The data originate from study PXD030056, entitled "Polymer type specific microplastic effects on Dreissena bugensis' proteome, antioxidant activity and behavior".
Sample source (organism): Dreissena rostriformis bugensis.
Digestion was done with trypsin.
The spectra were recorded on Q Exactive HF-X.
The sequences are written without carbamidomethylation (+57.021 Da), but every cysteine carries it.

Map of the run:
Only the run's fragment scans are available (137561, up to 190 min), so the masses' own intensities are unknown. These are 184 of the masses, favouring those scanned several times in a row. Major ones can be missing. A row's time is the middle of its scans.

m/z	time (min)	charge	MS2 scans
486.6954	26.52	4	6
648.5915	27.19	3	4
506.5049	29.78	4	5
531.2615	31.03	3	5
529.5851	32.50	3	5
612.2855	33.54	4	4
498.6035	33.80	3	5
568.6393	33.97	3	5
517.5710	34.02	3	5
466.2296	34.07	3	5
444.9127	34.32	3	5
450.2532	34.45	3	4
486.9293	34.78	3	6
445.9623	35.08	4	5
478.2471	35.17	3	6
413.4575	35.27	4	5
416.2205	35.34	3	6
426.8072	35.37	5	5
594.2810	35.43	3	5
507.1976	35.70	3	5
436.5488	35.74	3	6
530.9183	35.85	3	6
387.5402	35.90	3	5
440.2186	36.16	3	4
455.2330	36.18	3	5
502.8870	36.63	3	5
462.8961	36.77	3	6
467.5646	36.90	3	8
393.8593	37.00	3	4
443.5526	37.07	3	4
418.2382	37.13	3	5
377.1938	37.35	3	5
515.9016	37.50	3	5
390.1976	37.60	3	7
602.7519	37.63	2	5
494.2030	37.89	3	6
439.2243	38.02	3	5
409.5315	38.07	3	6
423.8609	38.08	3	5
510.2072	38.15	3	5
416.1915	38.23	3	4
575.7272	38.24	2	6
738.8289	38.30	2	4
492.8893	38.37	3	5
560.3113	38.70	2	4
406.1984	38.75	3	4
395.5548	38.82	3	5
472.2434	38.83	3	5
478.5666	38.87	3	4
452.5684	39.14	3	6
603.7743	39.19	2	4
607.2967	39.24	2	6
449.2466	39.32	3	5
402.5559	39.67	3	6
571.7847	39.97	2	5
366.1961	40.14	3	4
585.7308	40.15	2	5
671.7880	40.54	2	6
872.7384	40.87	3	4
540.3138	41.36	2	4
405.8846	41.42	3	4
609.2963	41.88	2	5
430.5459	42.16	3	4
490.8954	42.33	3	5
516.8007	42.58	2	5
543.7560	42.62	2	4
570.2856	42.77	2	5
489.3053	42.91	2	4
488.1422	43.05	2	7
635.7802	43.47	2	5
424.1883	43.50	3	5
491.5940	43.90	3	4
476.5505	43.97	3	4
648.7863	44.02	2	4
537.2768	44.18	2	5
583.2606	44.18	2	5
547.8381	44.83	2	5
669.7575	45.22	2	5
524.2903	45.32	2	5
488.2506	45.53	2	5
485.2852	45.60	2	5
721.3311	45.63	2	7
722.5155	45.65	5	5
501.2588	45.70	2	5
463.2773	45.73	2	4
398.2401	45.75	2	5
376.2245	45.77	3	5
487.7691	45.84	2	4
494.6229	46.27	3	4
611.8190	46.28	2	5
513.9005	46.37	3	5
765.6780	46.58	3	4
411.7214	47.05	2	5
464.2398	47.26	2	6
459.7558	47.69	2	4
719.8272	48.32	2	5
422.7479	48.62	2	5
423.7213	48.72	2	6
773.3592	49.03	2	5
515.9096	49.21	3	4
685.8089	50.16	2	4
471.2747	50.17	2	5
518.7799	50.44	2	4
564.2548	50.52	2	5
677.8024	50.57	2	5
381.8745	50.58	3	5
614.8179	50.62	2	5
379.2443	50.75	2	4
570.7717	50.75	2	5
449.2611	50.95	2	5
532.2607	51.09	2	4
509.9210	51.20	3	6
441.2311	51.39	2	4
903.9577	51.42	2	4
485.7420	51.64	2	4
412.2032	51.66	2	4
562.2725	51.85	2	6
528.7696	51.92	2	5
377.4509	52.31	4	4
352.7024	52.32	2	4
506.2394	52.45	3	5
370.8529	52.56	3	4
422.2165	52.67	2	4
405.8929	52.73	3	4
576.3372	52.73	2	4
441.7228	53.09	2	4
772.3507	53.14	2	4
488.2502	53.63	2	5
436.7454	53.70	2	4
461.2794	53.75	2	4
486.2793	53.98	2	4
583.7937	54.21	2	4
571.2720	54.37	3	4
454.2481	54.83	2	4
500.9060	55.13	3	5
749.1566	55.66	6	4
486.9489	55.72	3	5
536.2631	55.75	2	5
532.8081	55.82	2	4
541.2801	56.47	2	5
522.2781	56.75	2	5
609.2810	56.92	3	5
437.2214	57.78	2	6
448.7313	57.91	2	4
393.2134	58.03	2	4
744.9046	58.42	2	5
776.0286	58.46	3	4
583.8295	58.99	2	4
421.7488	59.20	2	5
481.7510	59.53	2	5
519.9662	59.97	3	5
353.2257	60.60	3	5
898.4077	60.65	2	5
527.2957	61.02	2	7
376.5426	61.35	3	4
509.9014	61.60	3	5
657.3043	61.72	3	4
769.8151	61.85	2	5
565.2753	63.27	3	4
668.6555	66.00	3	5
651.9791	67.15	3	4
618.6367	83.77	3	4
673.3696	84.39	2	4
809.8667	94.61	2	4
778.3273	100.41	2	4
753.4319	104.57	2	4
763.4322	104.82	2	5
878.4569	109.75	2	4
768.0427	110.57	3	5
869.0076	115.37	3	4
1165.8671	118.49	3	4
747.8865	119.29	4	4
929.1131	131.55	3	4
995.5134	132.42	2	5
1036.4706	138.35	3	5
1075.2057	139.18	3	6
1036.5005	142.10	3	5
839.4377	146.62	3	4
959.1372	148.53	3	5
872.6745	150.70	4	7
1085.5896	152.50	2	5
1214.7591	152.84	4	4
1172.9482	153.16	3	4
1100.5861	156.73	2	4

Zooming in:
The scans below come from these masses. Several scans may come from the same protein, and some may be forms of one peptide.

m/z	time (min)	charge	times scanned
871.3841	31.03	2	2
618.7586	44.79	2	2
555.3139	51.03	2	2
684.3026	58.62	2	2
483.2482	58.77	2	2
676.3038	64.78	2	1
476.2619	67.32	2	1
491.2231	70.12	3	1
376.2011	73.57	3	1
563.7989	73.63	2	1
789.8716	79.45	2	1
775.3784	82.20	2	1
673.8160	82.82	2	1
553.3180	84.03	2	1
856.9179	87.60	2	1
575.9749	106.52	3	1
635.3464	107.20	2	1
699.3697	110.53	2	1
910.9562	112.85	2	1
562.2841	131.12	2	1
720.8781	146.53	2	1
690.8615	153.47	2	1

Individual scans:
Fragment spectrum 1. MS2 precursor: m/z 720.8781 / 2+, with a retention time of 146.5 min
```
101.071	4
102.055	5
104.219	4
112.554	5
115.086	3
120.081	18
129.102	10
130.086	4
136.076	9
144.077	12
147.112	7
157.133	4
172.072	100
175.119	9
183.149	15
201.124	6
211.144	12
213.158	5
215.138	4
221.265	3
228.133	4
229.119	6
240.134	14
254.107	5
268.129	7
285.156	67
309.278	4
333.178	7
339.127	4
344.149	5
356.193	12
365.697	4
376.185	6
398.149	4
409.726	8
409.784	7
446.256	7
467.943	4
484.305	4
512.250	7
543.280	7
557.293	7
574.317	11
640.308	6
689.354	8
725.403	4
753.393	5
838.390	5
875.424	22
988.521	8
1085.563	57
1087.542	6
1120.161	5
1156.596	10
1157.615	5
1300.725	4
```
Annotation:
immonium Q 101.07
immonium E 102.06
y1-H2O 129.10
y1-NH3 130.09
a1 144.08
y1 147.11
b1 172.07
int(PI-CO) 183.15
int(PI) 211.14
b2-NH3 268.13
b2 285.16
y3 333.18
b3 356.19
y4 446.26
int(PIWD) 512.25
y9^2 543.28
y5-NH3 557.29
y5 574.32
int(PIWDQ) 640.31
y6 689.35
int(PIWDQL) 753.39
y7 875.42
y8 988.52
y9 1085.56
y10 1156.60
Likeliest peptide: [Carbamyl]-QIAPIWDQLGEK
Conf.: 0.90
From: Protein disulfide-isomerase (DPMN_032325, A0A9D4M3R1, Dreissena polymorpha)

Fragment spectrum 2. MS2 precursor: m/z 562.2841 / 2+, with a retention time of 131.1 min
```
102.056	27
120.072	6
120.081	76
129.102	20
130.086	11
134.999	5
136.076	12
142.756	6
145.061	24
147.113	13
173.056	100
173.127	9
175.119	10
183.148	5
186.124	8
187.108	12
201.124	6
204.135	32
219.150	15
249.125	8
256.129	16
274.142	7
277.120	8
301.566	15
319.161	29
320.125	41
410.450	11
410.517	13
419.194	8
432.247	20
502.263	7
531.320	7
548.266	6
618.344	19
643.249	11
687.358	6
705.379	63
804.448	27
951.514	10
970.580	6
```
Annotation:
immonium E 102.06
immonium F 120.08
y1-H2O 129.10
y1-NH3 130.09
a1 145.06
y1 147.11
b1 173.06
y2-H2O 186.12
y2-NH3 187.11
y2 204.14
int(VSS-H2O) 256.13
int(VSS) 274.14
y3 319.16
b2 320.13
b3 419.19
y4 432.25
y5 531.32
y6 618.34
y7 705.38
y8 804.45
y9 951.51
Likeliest peptide: [Carbamyl]-EFVSSVLDGK
Conf.: 0.90
From: Protein disulfide-isomerase (DPMN_032325, A0A9D4M3R1, Dreissena polymorpha)

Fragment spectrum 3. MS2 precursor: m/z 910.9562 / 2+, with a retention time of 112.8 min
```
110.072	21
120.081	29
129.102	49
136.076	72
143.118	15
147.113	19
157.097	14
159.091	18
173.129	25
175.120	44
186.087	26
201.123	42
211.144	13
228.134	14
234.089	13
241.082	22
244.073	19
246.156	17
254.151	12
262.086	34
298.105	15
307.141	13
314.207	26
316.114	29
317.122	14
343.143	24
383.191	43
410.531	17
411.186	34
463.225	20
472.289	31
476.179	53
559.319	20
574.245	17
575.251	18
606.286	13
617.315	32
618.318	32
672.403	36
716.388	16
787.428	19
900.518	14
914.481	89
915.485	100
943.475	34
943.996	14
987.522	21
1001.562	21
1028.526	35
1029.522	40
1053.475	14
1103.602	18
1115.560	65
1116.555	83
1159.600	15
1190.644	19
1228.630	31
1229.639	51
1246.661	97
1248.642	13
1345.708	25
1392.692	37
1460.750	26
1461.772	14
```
Annotation:
y1 175.12
a2 234.09
b2-H2O 244.07
b2 262.09
b3-H2O 343.14
y4 472.29
b4 476.18
y5 559.32
b5 575.25
y6 672.40
y7 787.43
y8 900.52
y9 1001.56
y12-H2O 1228.63
y12-NH3 1229.64
y12 1246.66
y13 1345.71
y14 1460.75
Likeliest peptide: CTVDVGSTTLDLSPLSR
Conf.: 0.99
From: MRH domain-containing protein (DPMN_052480, A0A9D4HRB5, Dreissena polymorpha)

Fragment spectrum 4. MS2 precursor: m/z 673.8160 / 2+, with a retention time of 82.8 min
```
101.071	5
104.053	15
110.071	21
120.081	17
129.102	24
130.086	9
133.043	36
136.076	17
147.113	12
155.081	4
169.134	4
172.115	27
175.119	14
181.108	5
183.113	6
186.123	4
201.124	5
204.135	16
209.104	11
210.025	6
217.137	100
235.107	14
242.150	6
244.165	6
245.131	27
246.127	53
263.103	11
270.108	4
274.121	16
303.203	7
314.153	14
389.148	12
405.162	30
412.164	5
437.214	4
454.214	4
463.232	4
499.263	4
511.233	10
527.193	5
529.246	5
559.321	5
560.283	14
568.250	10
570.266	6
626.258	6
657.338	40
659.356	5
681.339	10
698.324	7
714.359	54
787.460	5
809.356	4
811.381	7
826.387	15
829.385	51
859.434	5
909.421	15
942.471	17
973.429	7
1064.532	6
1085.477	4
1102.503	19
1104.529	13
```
Annotation:
immonium M 104.05
y1-H2O 129.10
y1-NH3 130.09
immonium C(cam) 133.04
y1 147.11
int(GP) 155.08
y2-H2O 186.12
y2 204.14
a2 217.14
b2 245.13
int(IC-CO) 246.13
int(DGP) 270.11
int(IC) 274.12
y3 303.20
int(CID) 389.15
b3 405.16
int(GPPC) 412.16
int(PPCV) 454.21
y4 463.23
int(PPCVG) 511.23
y5 560.28
y6 657.34
y7 714.36
y8-H2O 811.38
y8 829.39
y9 942.47
y10-NH3 1085.48
y10 1102.50
Likeliest peptide: MICIDGPPCVGK
Conf.: 0.99
From: Deoxynucleoside kinase domain-containing protein (DPMN_063211, A0A9D4CB94, Dreissena polymorpha)

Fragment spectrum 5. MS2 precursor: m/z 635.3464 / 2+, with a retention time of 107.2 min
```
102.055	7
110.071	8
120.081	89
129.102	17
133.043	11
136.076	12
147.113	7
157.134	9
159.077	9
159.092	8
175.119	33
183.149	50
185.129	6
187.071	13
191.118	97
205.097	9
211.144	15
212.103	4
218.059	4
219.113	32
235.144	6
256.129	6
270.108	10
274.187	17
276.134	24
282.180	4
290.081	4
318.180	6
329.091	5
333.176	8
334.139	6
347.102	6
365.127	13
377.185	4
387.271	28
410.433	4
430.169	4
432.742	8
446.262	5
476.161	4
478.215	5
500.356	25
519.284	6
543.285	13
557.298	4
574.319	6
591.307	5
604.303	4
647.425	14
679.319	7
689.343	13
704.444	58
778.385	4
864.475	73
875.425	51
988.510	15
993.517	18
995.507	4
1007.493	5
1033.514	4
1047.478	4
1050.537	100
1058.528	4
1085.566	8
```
Compared with scan 1, the neutral mass is about 171.06 Da lighter. Recurring here: scan 1's y3, y4, y5, y6, y7, y8, y9 and y9^2. Shifted by that mass: that scan's b3 to 185.13 (b2 here).
Annotation:
immonium E 102.06
y1-H2O 129.10
y1 147.11
a2 157.13
immonium W 159.09
b2 185.13
b3 282.18
y3 333.18
y4 446.26
y9^2 543.29
y5-NH3 557.30
y5 574.32
y6 689.34
y7 875.43
y8 988.51
y9 1085.57
Likeliest peptide: IAPIWDQLGEK
Conf.: 0.90
From: Protein disulfide-isomerase (DPMN_032325, A0A9D4M3R1, Dreissena polymorpha)

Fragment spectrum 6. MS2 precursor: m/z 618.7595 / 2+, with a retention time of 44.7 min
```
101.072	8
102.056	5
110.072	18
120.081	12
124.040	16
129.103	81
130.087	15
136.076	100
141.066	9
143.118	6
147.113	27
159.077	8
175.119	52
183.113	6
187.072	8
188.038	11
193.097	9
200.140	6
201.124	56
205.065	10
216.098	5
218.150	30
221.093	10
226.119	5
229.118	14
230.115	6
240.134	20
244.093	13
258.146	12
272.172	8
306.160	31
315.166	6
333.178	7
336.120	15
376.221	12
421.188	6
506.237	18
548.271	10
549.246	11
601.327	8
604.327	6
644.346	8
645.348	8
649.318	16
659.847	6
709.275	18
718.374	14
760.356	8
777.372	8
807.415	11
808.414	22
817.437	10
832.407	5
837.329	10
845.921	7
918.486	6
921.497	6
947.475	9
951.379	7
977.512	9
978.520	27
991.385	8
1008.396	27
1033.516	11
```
Annotation:
immonium Q 101.07
y1 175.12
a2 201.12
b2 229.12
a3 258.15
y2 306.16
y3 421.19
y4 549.25
y5 709.28
y6 837.33
y7 951.38
y8 1008.40
Likeliest peptide: DLGNQCQDMR
Conf.: 0.99
From: Protein sleepless (DPMN_041117, A0A9D4HVP9, Dreissena polymorpha)
Likely also present: GM[Oxidation]DTVNDITQK [z=2] - y1 147.11, b2 205.07, y3 376.22, y5 604.33, y6 718.37, y7 817.44, y8 918.49, y9 1033.52

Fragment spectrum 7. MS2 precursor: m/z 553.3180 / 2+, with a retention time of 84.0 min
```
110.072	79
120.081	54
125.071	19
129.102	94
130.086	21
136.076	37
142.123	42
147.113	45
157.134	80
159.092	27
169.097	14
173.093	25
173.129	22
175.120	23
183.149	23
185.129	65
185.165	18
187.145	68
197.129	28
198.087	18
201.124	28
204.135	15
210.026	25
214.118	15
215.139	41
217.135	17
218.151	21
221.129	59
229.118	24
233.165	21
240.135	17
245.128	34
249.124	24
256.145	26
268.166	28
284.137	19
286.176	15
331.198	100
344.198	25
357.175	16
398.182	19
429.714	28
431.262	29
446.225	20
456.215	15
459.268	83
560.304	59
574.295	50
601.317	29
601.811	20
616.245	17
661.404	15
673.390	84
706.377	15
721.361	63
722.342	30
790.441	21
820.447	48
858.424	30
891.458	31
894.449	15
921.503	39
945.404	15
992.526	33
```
Annotation:
immonium F 120.08
y1-H2O 129.10
y1-NH3 130.09
y1 147.11
a2 157.13
b2 185.13
y2-NH3 201.12
y2 218.15
b3-H2O 268.17
b3 286.18
int(IEN) 357.18
y4 431.26
y5 560.30
y6 673.39
y8 921.50
Likeliest peptide: LATFIENVAK
Conf.: 0.99
From: 4a-hydroxytetrahydrobiopterin dehydratase (DPMN_075019, A0A9D4BM37, Dreissena polymorpha)

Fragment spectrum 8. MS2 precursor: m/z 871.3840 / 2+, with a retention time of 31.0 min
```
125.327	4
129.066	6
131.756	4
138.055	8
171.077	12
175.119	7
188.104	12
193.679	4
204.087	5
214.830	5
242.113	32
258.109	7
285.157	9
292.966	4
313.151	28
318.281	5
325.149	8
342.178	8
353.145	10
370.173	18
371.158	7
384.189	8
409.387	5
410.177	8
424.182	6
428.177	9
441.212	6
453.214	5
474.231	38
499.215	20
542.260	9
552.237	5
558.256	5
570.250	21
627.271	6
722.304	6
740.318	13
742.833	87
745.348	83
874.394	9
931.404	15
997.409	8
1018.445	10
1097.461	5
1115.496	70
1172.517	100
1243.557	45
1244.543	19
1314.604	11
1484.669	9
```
Annotation: none made
Likeliest peptide: no reliable match

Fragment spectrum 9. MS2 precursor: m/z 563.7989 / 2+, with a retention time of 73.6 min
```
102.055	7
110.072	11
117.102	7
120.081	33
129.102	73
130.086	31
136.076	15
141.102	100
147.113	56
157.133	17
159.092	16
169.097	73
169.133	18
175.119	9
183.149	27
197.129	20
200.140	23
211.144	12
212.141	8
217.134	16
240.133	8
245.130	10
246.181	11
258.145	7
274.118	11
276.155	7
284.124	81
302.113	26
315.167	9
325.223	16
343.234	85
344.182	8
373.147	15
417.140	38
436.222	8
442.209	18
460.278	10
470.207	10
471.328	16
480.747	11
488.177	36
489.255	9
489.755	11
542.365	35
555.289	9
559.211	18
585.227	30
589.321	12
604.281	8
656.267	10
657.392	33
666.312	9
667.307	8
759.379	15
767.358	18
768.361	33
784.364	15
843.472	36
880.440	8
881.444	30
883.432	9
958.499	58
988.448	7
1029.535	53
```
Annotation:
y1-H2O 129.10
y1-NH3 130.09
a2 141.10
y1 147.11
immonium W 159.09
b2 169.10
int(PV-CO) 169.13
int(PV) 197.13
int(AK) 200.14
y2 246.18
int(DW-CO) 274.12
b3 284.12
int(DW) 302.11
int(DAK) 315.17
y3-H2O 325.22
y3 343.23
int(ADW) 373.15
int(DWD) 417.14
a4 442.21
b4 470.21
y4 471.33
int(ADWD) 488.18
y5 542.37
precursor-NH3^2 555.29
b5 585.23
b6 656.27
y6 657.39
b7 784.36
y7 843.47
y8 958.50
y9 1029.54
Likeliest peptide: PADWDAKPVK
Conf.: 0.99
From: Protein disulfide-isomerase (DPMN_032325, A0A9D4M3R1, Dreissena polymorpha)

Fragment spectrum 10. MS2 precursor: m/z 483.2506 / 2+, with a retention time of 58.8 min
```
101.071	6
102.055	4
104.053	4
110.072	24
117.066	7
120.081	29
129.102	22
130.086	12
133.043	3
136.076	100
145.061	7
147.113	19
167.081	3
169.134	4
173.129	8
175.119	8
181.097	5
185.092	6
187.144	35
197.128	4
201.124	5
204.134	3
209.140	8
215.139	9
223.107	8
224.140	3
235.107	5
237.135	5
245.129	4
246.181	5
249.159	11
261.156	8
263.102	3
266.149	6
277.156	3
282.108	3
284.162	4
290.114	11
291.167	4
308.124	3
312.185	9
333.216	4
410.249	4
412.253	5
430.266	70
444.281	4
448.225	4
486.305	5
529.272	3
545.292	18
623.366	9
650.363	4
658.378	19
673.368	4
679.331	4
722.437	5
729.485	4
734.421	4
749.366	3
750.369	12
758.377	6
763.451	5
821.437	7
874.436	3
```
Annotation:
a2 117.07
y1-H2O 129.10
y1-NH3 130.09
immonium Y 136.08
b2 145.06
y1 147.11
int(PS-H2O) 167.08
int(PS) 185.09
y2 246.18
int(YL-CO) 249.16
int(PSV-H2O) 266.15
int(YL) 277.16
int(PSV) 284.16
b3-H2O 290.11
b3 308.12
y3 333.22
y4-H2O 412.25
y4 430.27
y5 545.29
y6 658.38
y7 821.44
Likeliest peptide: GSYLDPSVK
Conf.: 0.99
From: Deoxynucleoside kinase domain-containing protein (DPMN_063211, A0A9D4CB94, Dreissena polymorpha)

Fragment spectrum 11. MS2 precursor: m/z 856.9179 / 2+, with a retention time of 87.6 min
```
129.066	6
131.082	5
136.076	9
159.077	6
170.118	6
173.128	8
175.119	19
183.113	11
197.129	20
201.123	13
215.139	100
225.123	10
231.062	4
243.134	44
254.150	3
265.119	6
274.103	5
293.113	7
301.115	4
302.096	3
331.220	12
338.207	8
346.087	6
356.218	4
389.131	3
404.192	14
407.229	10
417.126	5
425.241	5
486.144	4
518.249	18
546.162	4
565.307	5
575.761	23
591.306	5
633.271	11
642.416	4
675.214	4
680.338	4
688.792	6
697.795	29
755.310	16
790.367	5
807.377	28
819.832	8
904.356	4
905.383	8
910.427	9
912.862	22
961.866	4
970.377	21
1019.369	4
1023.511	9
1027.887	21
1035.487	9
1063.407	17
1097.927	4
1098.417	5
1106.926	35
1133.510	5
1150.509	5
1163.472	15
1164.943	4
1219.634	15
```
Annotation:
immonium Y 136.08
y1 175.12
a2 265.12
b2 293.11
y4 565.31
y5 680.34
y7 910.43
y8 1023.51
y10 1219.63
Likeliest peptide: YENSPVLTEDYINR
Conf.: 0.90
From: Deoxynucleoside kinase domain-containing protein (DPMN_063211, A0A9D4CB94, Dreissena polymorpha)

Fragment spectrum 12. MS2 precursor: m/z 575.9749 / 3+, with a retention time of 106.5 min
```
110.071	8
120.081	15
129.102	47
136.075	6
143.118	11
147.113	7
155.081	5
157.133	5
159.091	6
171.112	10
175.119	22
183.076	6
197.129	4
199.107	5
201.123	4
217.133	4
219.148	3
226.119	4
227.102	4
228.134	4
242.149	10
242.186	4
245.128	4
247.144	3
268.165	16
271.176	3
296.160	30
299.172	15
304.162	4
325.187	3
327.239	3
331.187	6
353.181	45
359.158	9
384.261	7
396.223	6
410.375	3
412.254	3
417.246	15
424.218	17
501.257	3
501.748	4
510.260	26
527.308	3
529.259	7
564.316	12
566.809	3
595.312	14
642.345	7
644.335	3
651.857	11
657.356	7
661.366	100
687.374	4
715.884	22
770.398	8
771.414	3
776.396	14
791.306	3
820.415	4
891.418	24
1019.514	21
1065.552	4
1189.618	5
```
Annotation: none made
Likeliest peptide: unassigned

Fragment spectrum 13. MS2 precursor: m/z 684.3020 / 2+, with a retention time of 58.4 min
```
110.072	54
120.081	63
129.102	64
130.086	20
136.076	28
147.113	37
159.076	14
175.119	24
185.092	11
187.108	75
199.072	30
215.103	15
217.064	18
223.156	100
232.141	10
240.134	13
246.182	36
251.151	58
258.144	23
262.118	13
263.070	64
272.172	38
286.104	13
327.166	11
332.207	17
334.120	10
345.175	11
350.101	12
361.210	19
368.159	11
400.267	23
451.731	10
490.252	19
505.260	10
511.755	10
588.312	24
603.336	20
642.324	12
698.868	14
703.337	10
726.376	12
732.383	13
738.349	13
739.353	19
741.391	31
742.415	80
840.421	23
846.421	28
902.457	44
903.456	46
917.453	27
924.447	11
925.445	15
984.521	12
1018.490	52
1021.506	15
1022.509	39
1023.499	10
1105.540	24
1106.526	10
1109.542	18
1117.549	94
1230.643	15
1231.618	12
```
Annotation:
y1-H2O 129.10
y1-NH3 130.09
y1 147.11
b2-CH4SO 199.07
y2 246.18
b2 263.07
b3-CH4SO 286.10
b3 350.10
y3 361.21
y4 490.25
y5 603.34
y6 732.38
y7 846.42
y8 917.45
y10 1105.54
Likeliest peptide: M[Oxidation]DSTANELEDVK
Conf.: 0.99
From: Protein disulfide-isomerase (DPMN_032325, A0A9D4M3R1, Dreissena polymorpha)

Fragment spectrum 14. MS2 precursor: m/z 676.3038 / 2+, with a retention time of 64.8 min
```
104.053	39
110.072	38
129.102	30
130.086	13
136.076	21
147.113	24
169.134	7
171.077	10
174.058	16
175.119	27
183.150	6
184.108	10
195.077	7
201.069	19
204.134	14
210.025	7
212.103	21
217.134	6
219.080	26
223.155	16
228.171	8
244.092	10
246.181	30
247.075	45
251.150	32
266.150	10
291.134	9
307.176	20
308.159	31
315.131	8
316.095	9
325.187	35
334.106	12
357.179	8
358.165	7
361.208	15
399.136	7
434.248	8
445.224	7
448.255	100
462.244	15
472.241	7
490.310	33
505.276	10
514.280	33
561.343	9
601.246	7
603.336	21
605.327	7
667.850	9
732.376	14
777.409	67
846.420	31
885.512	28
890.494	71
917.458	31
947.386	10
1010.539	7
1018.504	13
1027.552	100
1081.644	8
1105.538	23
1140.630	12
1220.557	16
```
Relative to scan 13, this peptide measures about 16.00 Da lighter. The peaks in common include scan 13's y1, y2, y3, y5, y6, y7, y8 and y10. Shifted by that mass: scan 13's b2 to 247.08, b3 to 334.11.
Annotation:
immonium M 104.05
y1-H2O 129.10
y1-NH3 130.09
y1 147.11
a2 219.08
y2-H2O 228.17
y2 246.18
b2 247.08
int(ANE) 315.13
b3-H2O 316.10
b3 334.11
int(NEL) 357.18
y3 361.21
y4-H2O 472.24
y5 603.34
y6 732.38
y7 846.42
y8 917.46
y9 1018.50
y10 1105.54
y11 1220.56
Likeliest peptide: MDSTANELEDVK
Conf.: 0.99
From: Protein disulfide-isomerase (DPMN_032325, A0A9D4M3R1, Dreissena polymorpha)

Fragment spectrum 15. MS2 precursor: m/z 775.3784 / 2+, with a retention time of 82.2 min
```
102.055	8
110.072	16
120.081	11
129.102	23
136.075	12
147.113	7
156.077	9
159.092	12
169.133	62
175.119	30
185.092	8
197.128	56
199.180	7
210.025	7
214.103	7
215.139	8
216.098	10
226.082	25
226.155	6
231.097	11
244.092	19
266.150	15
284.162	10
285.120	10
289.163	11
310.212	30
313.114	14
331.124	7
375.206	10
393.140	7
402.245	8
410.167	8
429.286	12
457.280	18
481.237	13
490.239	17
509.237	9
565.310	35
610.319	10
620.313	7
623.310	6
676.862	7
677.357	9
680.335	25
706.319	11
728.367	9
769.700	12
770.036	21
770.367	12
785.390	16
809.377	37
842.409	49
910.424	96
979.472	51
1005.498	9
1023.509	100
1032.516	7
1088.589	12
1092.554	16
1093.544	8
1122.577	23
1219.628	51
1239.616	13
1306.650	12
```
Compared with scan 11, the neutral mass is about 163.08 Da lighter. Recurring here: scan 11's y1, y4, y5, y7, y8 and y10.
Annotation:
a1 102.06
immonium Y 136.08
int(PV-CO) 169.13
y1 175.12
int(SP) 185.09
int(PV) 197.13
int(LT) 215.14
a2 216.10
b2-H2O 226.08
int(TE) 231.10
b2 244.09
int(SPV-H2O) 266.15
int(SPV) 284.16
y2 289.16
int(PVL) 310.21
b3-H2O 313.11
b3 331.12
y3 402.25
b4-H2O 410.17
b5-H2O 509.24
y4 565.31
y10^2 610.32
y5 680.34
y6 809.38
y7 910.42
y8-H2O 1005.50
y8 1023.51
y9 1122.58
y10 1219.63
y11 1306.65
Likeliest peptide: ENSPVLTEDYINR
Conf.: 0.99
From: Deoxynucleoside kinase domain-containing protein (DPMN_063211, A0A9D4CB94, Dreissena polymorpha)

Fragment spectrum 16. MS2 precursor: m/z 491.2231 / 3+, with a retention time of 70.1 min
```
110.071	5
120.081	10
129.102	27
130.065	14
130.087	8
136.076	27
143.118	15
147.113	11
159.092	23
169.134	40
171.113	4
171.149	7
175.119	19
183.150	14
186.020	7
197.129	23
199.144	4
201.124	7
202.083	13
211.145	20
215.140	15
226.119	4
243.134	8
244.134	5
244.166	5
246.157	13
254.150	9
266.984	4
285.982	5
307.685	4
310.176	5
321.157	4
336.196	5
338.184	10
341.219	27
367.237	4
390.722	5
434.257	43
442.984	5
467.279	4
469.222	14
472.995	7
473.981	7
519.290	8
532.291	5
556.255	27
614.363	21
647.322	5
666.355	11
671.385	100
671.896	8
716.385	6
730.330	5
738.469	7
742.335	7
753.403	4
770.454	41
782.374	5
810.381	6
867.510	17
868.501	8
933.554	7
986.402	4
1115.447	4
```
Annotation:
immonium F 120.08
immonium W 159.09
y1 175.12
a2 201.12
y3 469.22
y4 556.26
b6 730.33
y5 742.34
y7 986.40
y8 1115.45
Likeliest peptide: LDKEEDWSM[Oxidation]FR
Conf.: 0.90
From: Deoxynucleoside kinase domain-containing protein (DPMN_063211, A0A9D4CB94, Dreissena polymorpha)

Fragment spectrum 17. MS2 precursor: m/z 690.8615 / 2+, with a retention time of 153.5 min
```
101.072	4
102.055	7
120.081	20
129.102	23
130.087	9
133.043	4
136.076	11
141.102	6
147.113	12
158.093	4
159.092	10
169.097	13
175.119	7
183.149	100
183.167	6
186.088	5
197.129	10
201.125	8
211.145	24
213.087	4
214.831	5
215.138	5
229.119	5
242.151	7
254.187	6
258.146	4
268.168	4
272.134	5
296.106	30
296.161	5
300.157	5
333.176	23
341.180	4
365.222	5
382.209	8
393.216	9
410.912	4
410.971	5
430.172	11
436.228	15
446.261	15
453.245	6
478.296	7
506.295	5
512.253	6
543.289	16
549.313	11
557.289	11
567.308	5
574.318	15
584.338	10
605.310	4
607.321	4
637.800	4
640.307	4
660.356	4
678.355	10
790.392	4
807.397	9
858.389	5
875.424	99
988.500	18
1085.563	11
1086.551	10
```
Relative to scan 1, this peptide measures about 60.03 Da lighter. Recurring here: that scan's y1, y3, y4, y5, y7, y8, y9 and y9^2. Moved by the same mass: scan 1's b3 to 296.16.
Annotation:
immonium Q 101.07
immonium E 102.06
y1-H2O 129.10
y1-NH3 130.09
y1 147.11
immonium W 159.09
a2 197.13
y2-H2O 258.15
a3 268.17
b3 296.16
int(LGE) 300.16
y3 333.18
b4 393.22
int(WDQ) 430.17
y4 446.26
b5 506.30
int(PIWD) 512.25
y9^2 543.29
y5-NH3 557.29
y5 574.32
int(PIWDQ) 640.31
b7 807.40
y7-NH3 858.39
y7 875.42
y8 988.50
y9 1085.56
Likeliest peptide: [Gln->pyro-Glu]-QIAPIWDQLGEK
Conf.: 0.99
From: Protein disulfide-isomerase (DPMN_032325, A0A9D4M3R1, Dreissena polymorpha)

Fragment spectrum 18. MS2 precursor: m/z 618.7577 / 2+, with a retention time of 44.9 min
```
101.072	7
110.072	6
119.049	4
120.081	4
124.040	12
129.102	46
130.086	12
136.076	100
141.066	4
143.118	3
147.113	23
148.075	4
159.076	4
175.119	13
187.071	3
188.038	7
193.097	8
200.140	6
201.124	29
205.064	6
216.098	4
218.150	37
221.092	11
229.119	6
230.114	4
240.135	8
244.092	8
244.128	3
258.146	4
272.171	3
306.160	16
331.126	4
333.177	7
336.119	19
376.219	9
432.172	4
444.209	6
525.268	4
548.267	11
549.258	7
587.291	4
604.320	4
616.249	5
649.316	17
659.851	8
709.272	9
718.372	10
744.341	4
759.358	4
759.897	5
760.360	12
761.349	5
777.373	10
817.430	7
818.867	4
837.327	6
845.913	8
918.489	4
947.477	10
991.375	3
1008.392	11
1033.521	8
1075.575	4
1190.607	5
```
Same precursor as scan 6 and at about the same time. Recurring here: scan 6's b2, y1, y2, y5, y6 and y8.
Annotation:
immonium Q 101.07
y1 175.12
a2 201.12
b2 229.12
a3 258.15
y2 306.16
y5 709.27
y6 837.33
y8-NH3 991.38
y8 1008.39
Likeliest peptide: DLGNQCQDMR
Conf.: 0.90
From: Protein sleepless (DPMN_041117, A0A9D4HVP9, Dreissena polymorpha)
Likely also present: GM[Oxidation]DTVNDITQK [z=2] - y1 147.11, b2 205.06, y3 376.22, y6 718.37, y8 918.49, y9 1033.52

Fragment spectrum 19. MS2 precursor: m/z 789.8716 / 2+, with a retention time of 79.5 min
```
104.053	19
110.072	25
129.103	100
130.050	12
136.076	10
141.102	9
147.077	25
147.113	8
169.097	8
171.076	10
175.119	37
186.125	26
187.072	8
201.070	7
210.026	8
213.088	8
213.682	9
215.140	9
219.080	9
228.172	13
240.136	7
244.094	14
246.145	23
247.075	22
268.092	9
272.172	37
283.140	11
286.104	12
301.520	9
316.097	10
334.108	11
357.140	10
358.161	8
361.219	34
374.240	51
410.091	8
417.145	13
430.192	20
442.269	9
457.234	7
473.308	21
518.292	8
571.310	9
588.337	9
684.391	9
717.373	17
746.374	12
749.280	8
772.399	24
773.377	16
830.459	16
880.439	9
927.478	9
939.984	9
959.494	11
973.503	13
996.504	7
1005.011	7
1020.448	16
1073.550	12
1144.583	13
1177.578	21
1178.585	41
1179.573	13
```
Against scan 14, the neutral mass is about 227.14 Da heavier. The peaks in common include scan 14's b2 and b3. Moved by the same mass: scan 14's y1 to 374.24 (y3 here), y2 to 473.31 (y4 here), y3 to 588.34 (y5 here), y5 to 830.46 (y7 here), y7 to 1073.55 (y9 here).
Annotation:
immonium M 104.05
y1-NH3 130.05
y1 147.08
a2 219.08
y2 246.15
b2 247.08
b3-H2O 316.10
b3 334.11
int(LED) 358.16
y3 374.24
b4-H2O 417.15
int(DVKV) 442.27
int(LEDV) 457.23
y4 473.31
y5-NH3 571.31
y5 588.34
y6 717.37
b7 749.28
y7 830.46
y9 1073.55
y10 1144.58
Likeliest peptide: MDSTANELEDVKVQ
Conf.: 0.99
From: Protein disulfide-isomerase (DPMN_032325, A0A9D4M3R1, Dreissena polymorpha)

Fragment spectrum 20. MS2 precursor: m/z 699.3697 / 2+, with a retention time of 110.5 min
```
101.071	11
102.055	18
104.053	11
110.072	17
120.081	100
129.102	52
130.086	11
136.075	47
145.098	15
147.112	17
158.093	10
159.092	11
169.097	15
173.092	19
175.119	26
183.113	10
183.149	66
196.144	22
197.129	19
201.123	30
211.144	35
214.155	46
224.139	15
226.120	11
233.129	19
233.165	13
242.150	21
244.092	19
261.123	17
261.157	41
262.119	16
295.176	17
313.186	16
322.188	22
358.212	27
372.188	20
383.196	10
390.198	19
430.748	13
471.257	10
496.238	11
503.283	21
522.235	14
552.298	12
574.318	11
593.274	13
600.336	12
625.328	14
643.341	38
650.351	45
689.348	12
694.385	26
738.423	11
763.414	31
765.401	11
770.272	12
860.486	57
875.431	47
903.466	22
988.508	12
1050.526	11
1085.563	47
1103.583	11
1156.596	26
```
Relative to scan 17, the neutral mass is about 17.02 Da heavier. Shared peaks include scan 17's y1, y5, y7, y8 and y9. Shifted by that mass: scan 17's b3 to 313.19.
Annotation:
a1 101.07
immonium E 102.06
y1-H2O 129.10
y1-NH3 130.09
y1 147.11
immonium W 159.09
a2 214.16
b2-H2O 224.14
b2 242.15
b3-H2O 295.18
b3 313.19
y5 574.32
y6 689.35
y7 875.43
y8 988.51
y9 1085.56
y10 1156.60
Likeliest peptide: QIAPIWDQLGEK
Conf.: 0.90
From: Protein disulfide-isomerase (DPMN_032325, A0A9D4M3R1, Dreissena polymorpha)
Likely also present: ATNEKVPYFNAPIFLENK [z=3] - b2 173.09, y2 261.16, y3 390.20, y4 503.28, b6 643.34, y5 650.35, y7 860.49, b9 1050.53

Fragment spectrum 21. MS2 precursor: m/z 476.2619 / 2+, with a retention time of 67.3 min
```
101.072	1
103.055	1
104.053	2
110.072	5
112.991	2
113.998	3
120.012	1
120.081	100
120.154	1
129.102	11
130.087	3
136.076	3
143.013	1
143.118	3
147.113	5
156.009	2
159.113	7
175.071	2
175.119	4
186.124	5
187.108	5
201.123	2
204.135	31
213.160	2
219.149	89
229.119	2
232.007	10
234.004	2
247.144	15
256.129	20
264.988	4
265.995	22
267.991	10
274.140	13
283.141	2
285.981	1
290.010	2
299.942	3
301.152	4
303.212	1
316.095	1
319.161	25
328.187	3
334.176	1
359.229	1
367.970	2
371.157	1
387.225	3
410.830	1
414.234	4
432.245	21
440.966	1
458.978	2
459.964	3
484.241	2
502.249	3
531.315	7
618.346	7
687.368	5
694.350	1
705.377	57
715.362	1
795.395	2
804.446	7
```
Compared with scan 2, this peptide measures about 172.04 Da lighter. Shared peaks include that scan's y1, y2, y3, y4, y5, y6, y7 and y8. Moved by the same mass: that scan's b3 to 247.14 (b2 here).
Annotation:
immonium F 120.08
y1-H2O 129.10
y1-NH3 130.09
y1 147.11
int(SS) 175.07
y2-H2O 186.12
y2-NH3 187.11
int(LD-CO) 201.12
y2 204.14
int(VL) 213.16
a2 219.15
int(LD) 229.12
b2 247.14
int(VSS-H2O) 256.13
int(VSS) 274.14
y3-H2O 301.15
y3 319.16
int(VLD) 328.19
b3 334.18
int(SSVL) 387.23
y4-H2O 414.23
y4 432.25
y5 531.32
y6 618.35
y7-H2O 687.37
y7 705.38
y8 804.45
Likeliest peptide: FVSSVLDGK
Conf.: 0.99
From: Protein disulfide-isomerase (DPMN_032325, A0A9D4M3R1, Dreissena polymorpha)

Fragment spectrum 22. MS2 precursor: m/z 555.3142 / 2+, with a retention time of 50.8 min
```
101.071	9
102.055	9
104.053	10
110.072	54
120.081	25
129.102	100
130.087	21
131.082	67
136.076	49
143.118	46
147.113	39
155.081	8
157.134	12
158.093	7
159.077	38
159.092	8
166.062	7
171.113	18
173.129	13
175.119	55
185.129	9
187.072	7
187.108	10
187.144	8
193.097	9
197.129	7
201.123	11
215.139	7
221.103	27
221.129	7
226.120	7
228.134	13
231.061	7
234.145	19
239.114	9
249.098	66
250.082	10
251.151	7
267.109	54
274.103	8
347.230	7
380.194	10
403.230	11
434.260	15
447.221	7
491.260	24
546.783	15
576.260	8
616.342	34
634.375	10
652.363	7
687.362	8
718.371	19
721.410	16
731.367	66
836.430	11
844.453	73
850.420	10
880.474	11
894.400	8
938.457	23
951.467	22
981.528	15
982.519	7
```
Annotation:
y1-H2O 129.10
y1-NH3 130.09
immonium Y 136.08
y1 147.11
y9^2 491.26
b6 616.34
y6 652.36
b7 687.36
b8 850.42
y8 880.47
y9 981.53
Likeliest peptide: KTDLSAAYIK
Conf.: 0.99
From: Protein disulfide-isomerase (DPMN_032325, A0A9D4M3R1, Dreissena polymorpha)

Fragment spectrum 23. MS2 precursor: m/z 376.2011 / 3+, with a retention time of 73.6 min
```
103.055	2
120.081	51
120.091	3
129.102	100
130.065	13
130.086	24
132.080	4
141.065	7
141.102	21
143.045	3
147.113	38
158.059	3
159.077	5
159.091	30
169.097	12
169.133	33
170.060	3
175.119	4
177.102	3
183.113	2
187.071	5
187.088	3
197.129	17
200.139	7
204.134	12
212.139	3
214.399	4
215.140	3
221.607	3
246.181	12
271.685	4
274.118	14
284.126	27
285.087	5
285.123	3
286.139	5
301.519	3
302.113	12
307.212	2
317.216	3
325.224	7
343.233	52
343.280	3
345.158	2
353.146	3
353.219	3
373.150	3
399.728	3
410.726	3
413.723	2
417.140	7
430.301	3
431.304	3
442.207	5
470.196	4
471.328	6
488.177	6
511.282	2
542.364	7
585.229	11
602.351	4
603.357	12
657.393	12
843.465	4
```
Same neutral mass as scan 9, in a different charge state and at about the same time. Shared peaks include scan 9's b5, y1, y2, y3, y4, y5, y6 and y7.
Annotation:
y1-H2O 129.10
y1-NH3 130.09
a2 141.10
y1 147.11
immonium W 159.09
b2 169.10
y2 246.18
y5^2 271.69
b3 284.13
y3-H2O 325.22
y3 343.23
int(ADW) 373.15
y7-NH3^2 413.72
int(DWD) 417.14
a4 442.21
b4 470.20
y4 471.33
int(ADWD) 488.18
y5 542.36
b5 585.23
y6 657.39
y7 843.47
Likeliest peptide: PADWDAKPVK
Conf.: 0.99
From: Protein disulfide-isomerase (DPMN_032325, A0A9D4M3R1, Dreissena polymorpha)

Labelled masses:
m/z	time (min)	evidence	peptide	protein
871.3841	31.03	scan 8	not assigned	-
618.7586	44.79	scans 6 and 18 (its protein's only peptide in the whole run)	DLGNQCQDMR	Protein sleepless (A0A9D4HVP9) (rests on one peptide)
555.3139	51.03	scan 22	KTDLSAAYIK	Protein disulfide-isomerase (A0A9D4M3R1)
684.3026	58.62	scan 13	M[Oxidation]DSTANELEDVK	Protein disulfide-isomerase (A0A9D4M3R1)
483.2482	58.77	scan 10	GSYLDPSVK	Deoxynucleoside kinase domain-containing protein (A0A9D4CB94)
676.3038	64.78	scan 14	MDSTANELEDVK	Protein disulfide-isomerase (A0A9D4M3R1)
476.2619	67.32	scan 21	FVSSVLDGK	Protein disulfide-isomerase (A0A9D4M3R1)
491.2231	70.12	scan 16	LDKEEDWSM[Oxidation]FR	Deoxynucleoside kinase domain-containing protein (A0A9D4CB94)
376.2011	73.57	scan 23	PADWDAKPVK	Protein disulfide-isomerase (A0A9D4M3R1)
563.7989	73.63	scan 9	PADWDAKPVK	Protein disulfide-isomerase (A0A9D4M3R1)
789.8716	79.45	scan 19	MDSTANELEDVKVQ	Protein disulfide-isomerase (A0A9D4M3R1)
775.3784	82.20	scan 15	ENSPVLTEDYINR	Deoxynucleoside kinase domain-containing protein (A0A9D4CB94)
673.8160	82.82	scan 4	MICIDGPPCVGK	Deoxynucleoside kinase domain-containing protein (A0A9D4CB94)
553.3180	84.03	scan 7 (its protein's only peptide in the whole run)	LATFIENVAK	4a-hydroxytetrahydrobiopterin dehydratase (A0A9D4BM37) (rests on one peptide)
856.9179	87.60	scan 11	YENSPVLTEDYINR	Deoxynucleoside kinase domain-containing protein (A0A9D4CB94)
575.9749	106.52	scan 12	not assigned	-
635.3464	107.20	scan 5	IAPIWDQLGEK	Protein disulfide-isomerase (A0A9D4M3R1)
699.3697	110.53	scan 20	QIAPIWDQLGEK	Protein disulfide-isomerase (A0A9D4M3R1)
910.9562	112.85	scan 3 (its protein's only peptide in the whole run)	CTVDVGSTTLDLSPLSR	MRH domain-containing protein (A0A9D4HRB5) (rests on one peptide)
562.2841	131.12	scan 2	[Carbamyl]-EFVSSVLDGK	Protein disulfide-isomerase (A0A9D4M3R1)
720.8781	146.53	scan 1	[Carbamyl]-QIAPIWDQLGEK	Protein disulfide-isomerase (A0A9D4M3R1)
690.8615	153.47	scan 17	[Gln->pyro-Glu]-QIAPIWDQLGEK	Protein disulfide-isomerase (A0A9D4M3R1)

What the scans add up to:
- Scans 1, 2, 5, 9, 13, 14, 17, 19, 20, 21, 22 and 23: 8 peptides of Protein disulfide-isomerase (DPMN_032325, A0A9D4M3R1, Dreissena polymorpha). These scans cover residues 327-346, 357-366, 398-409 and 421-434 of its 505 residues.
- Scans 4, 10, 11, 15 and 16: 5 peptides of Deoxynucleoside kinase domain-containing protein (DPMN_063211, A0A9D4CB94, Dreissena polymorpha). These scans cover residues 73-84, 243-256, 314-324 and 389-397 of its 397 residues.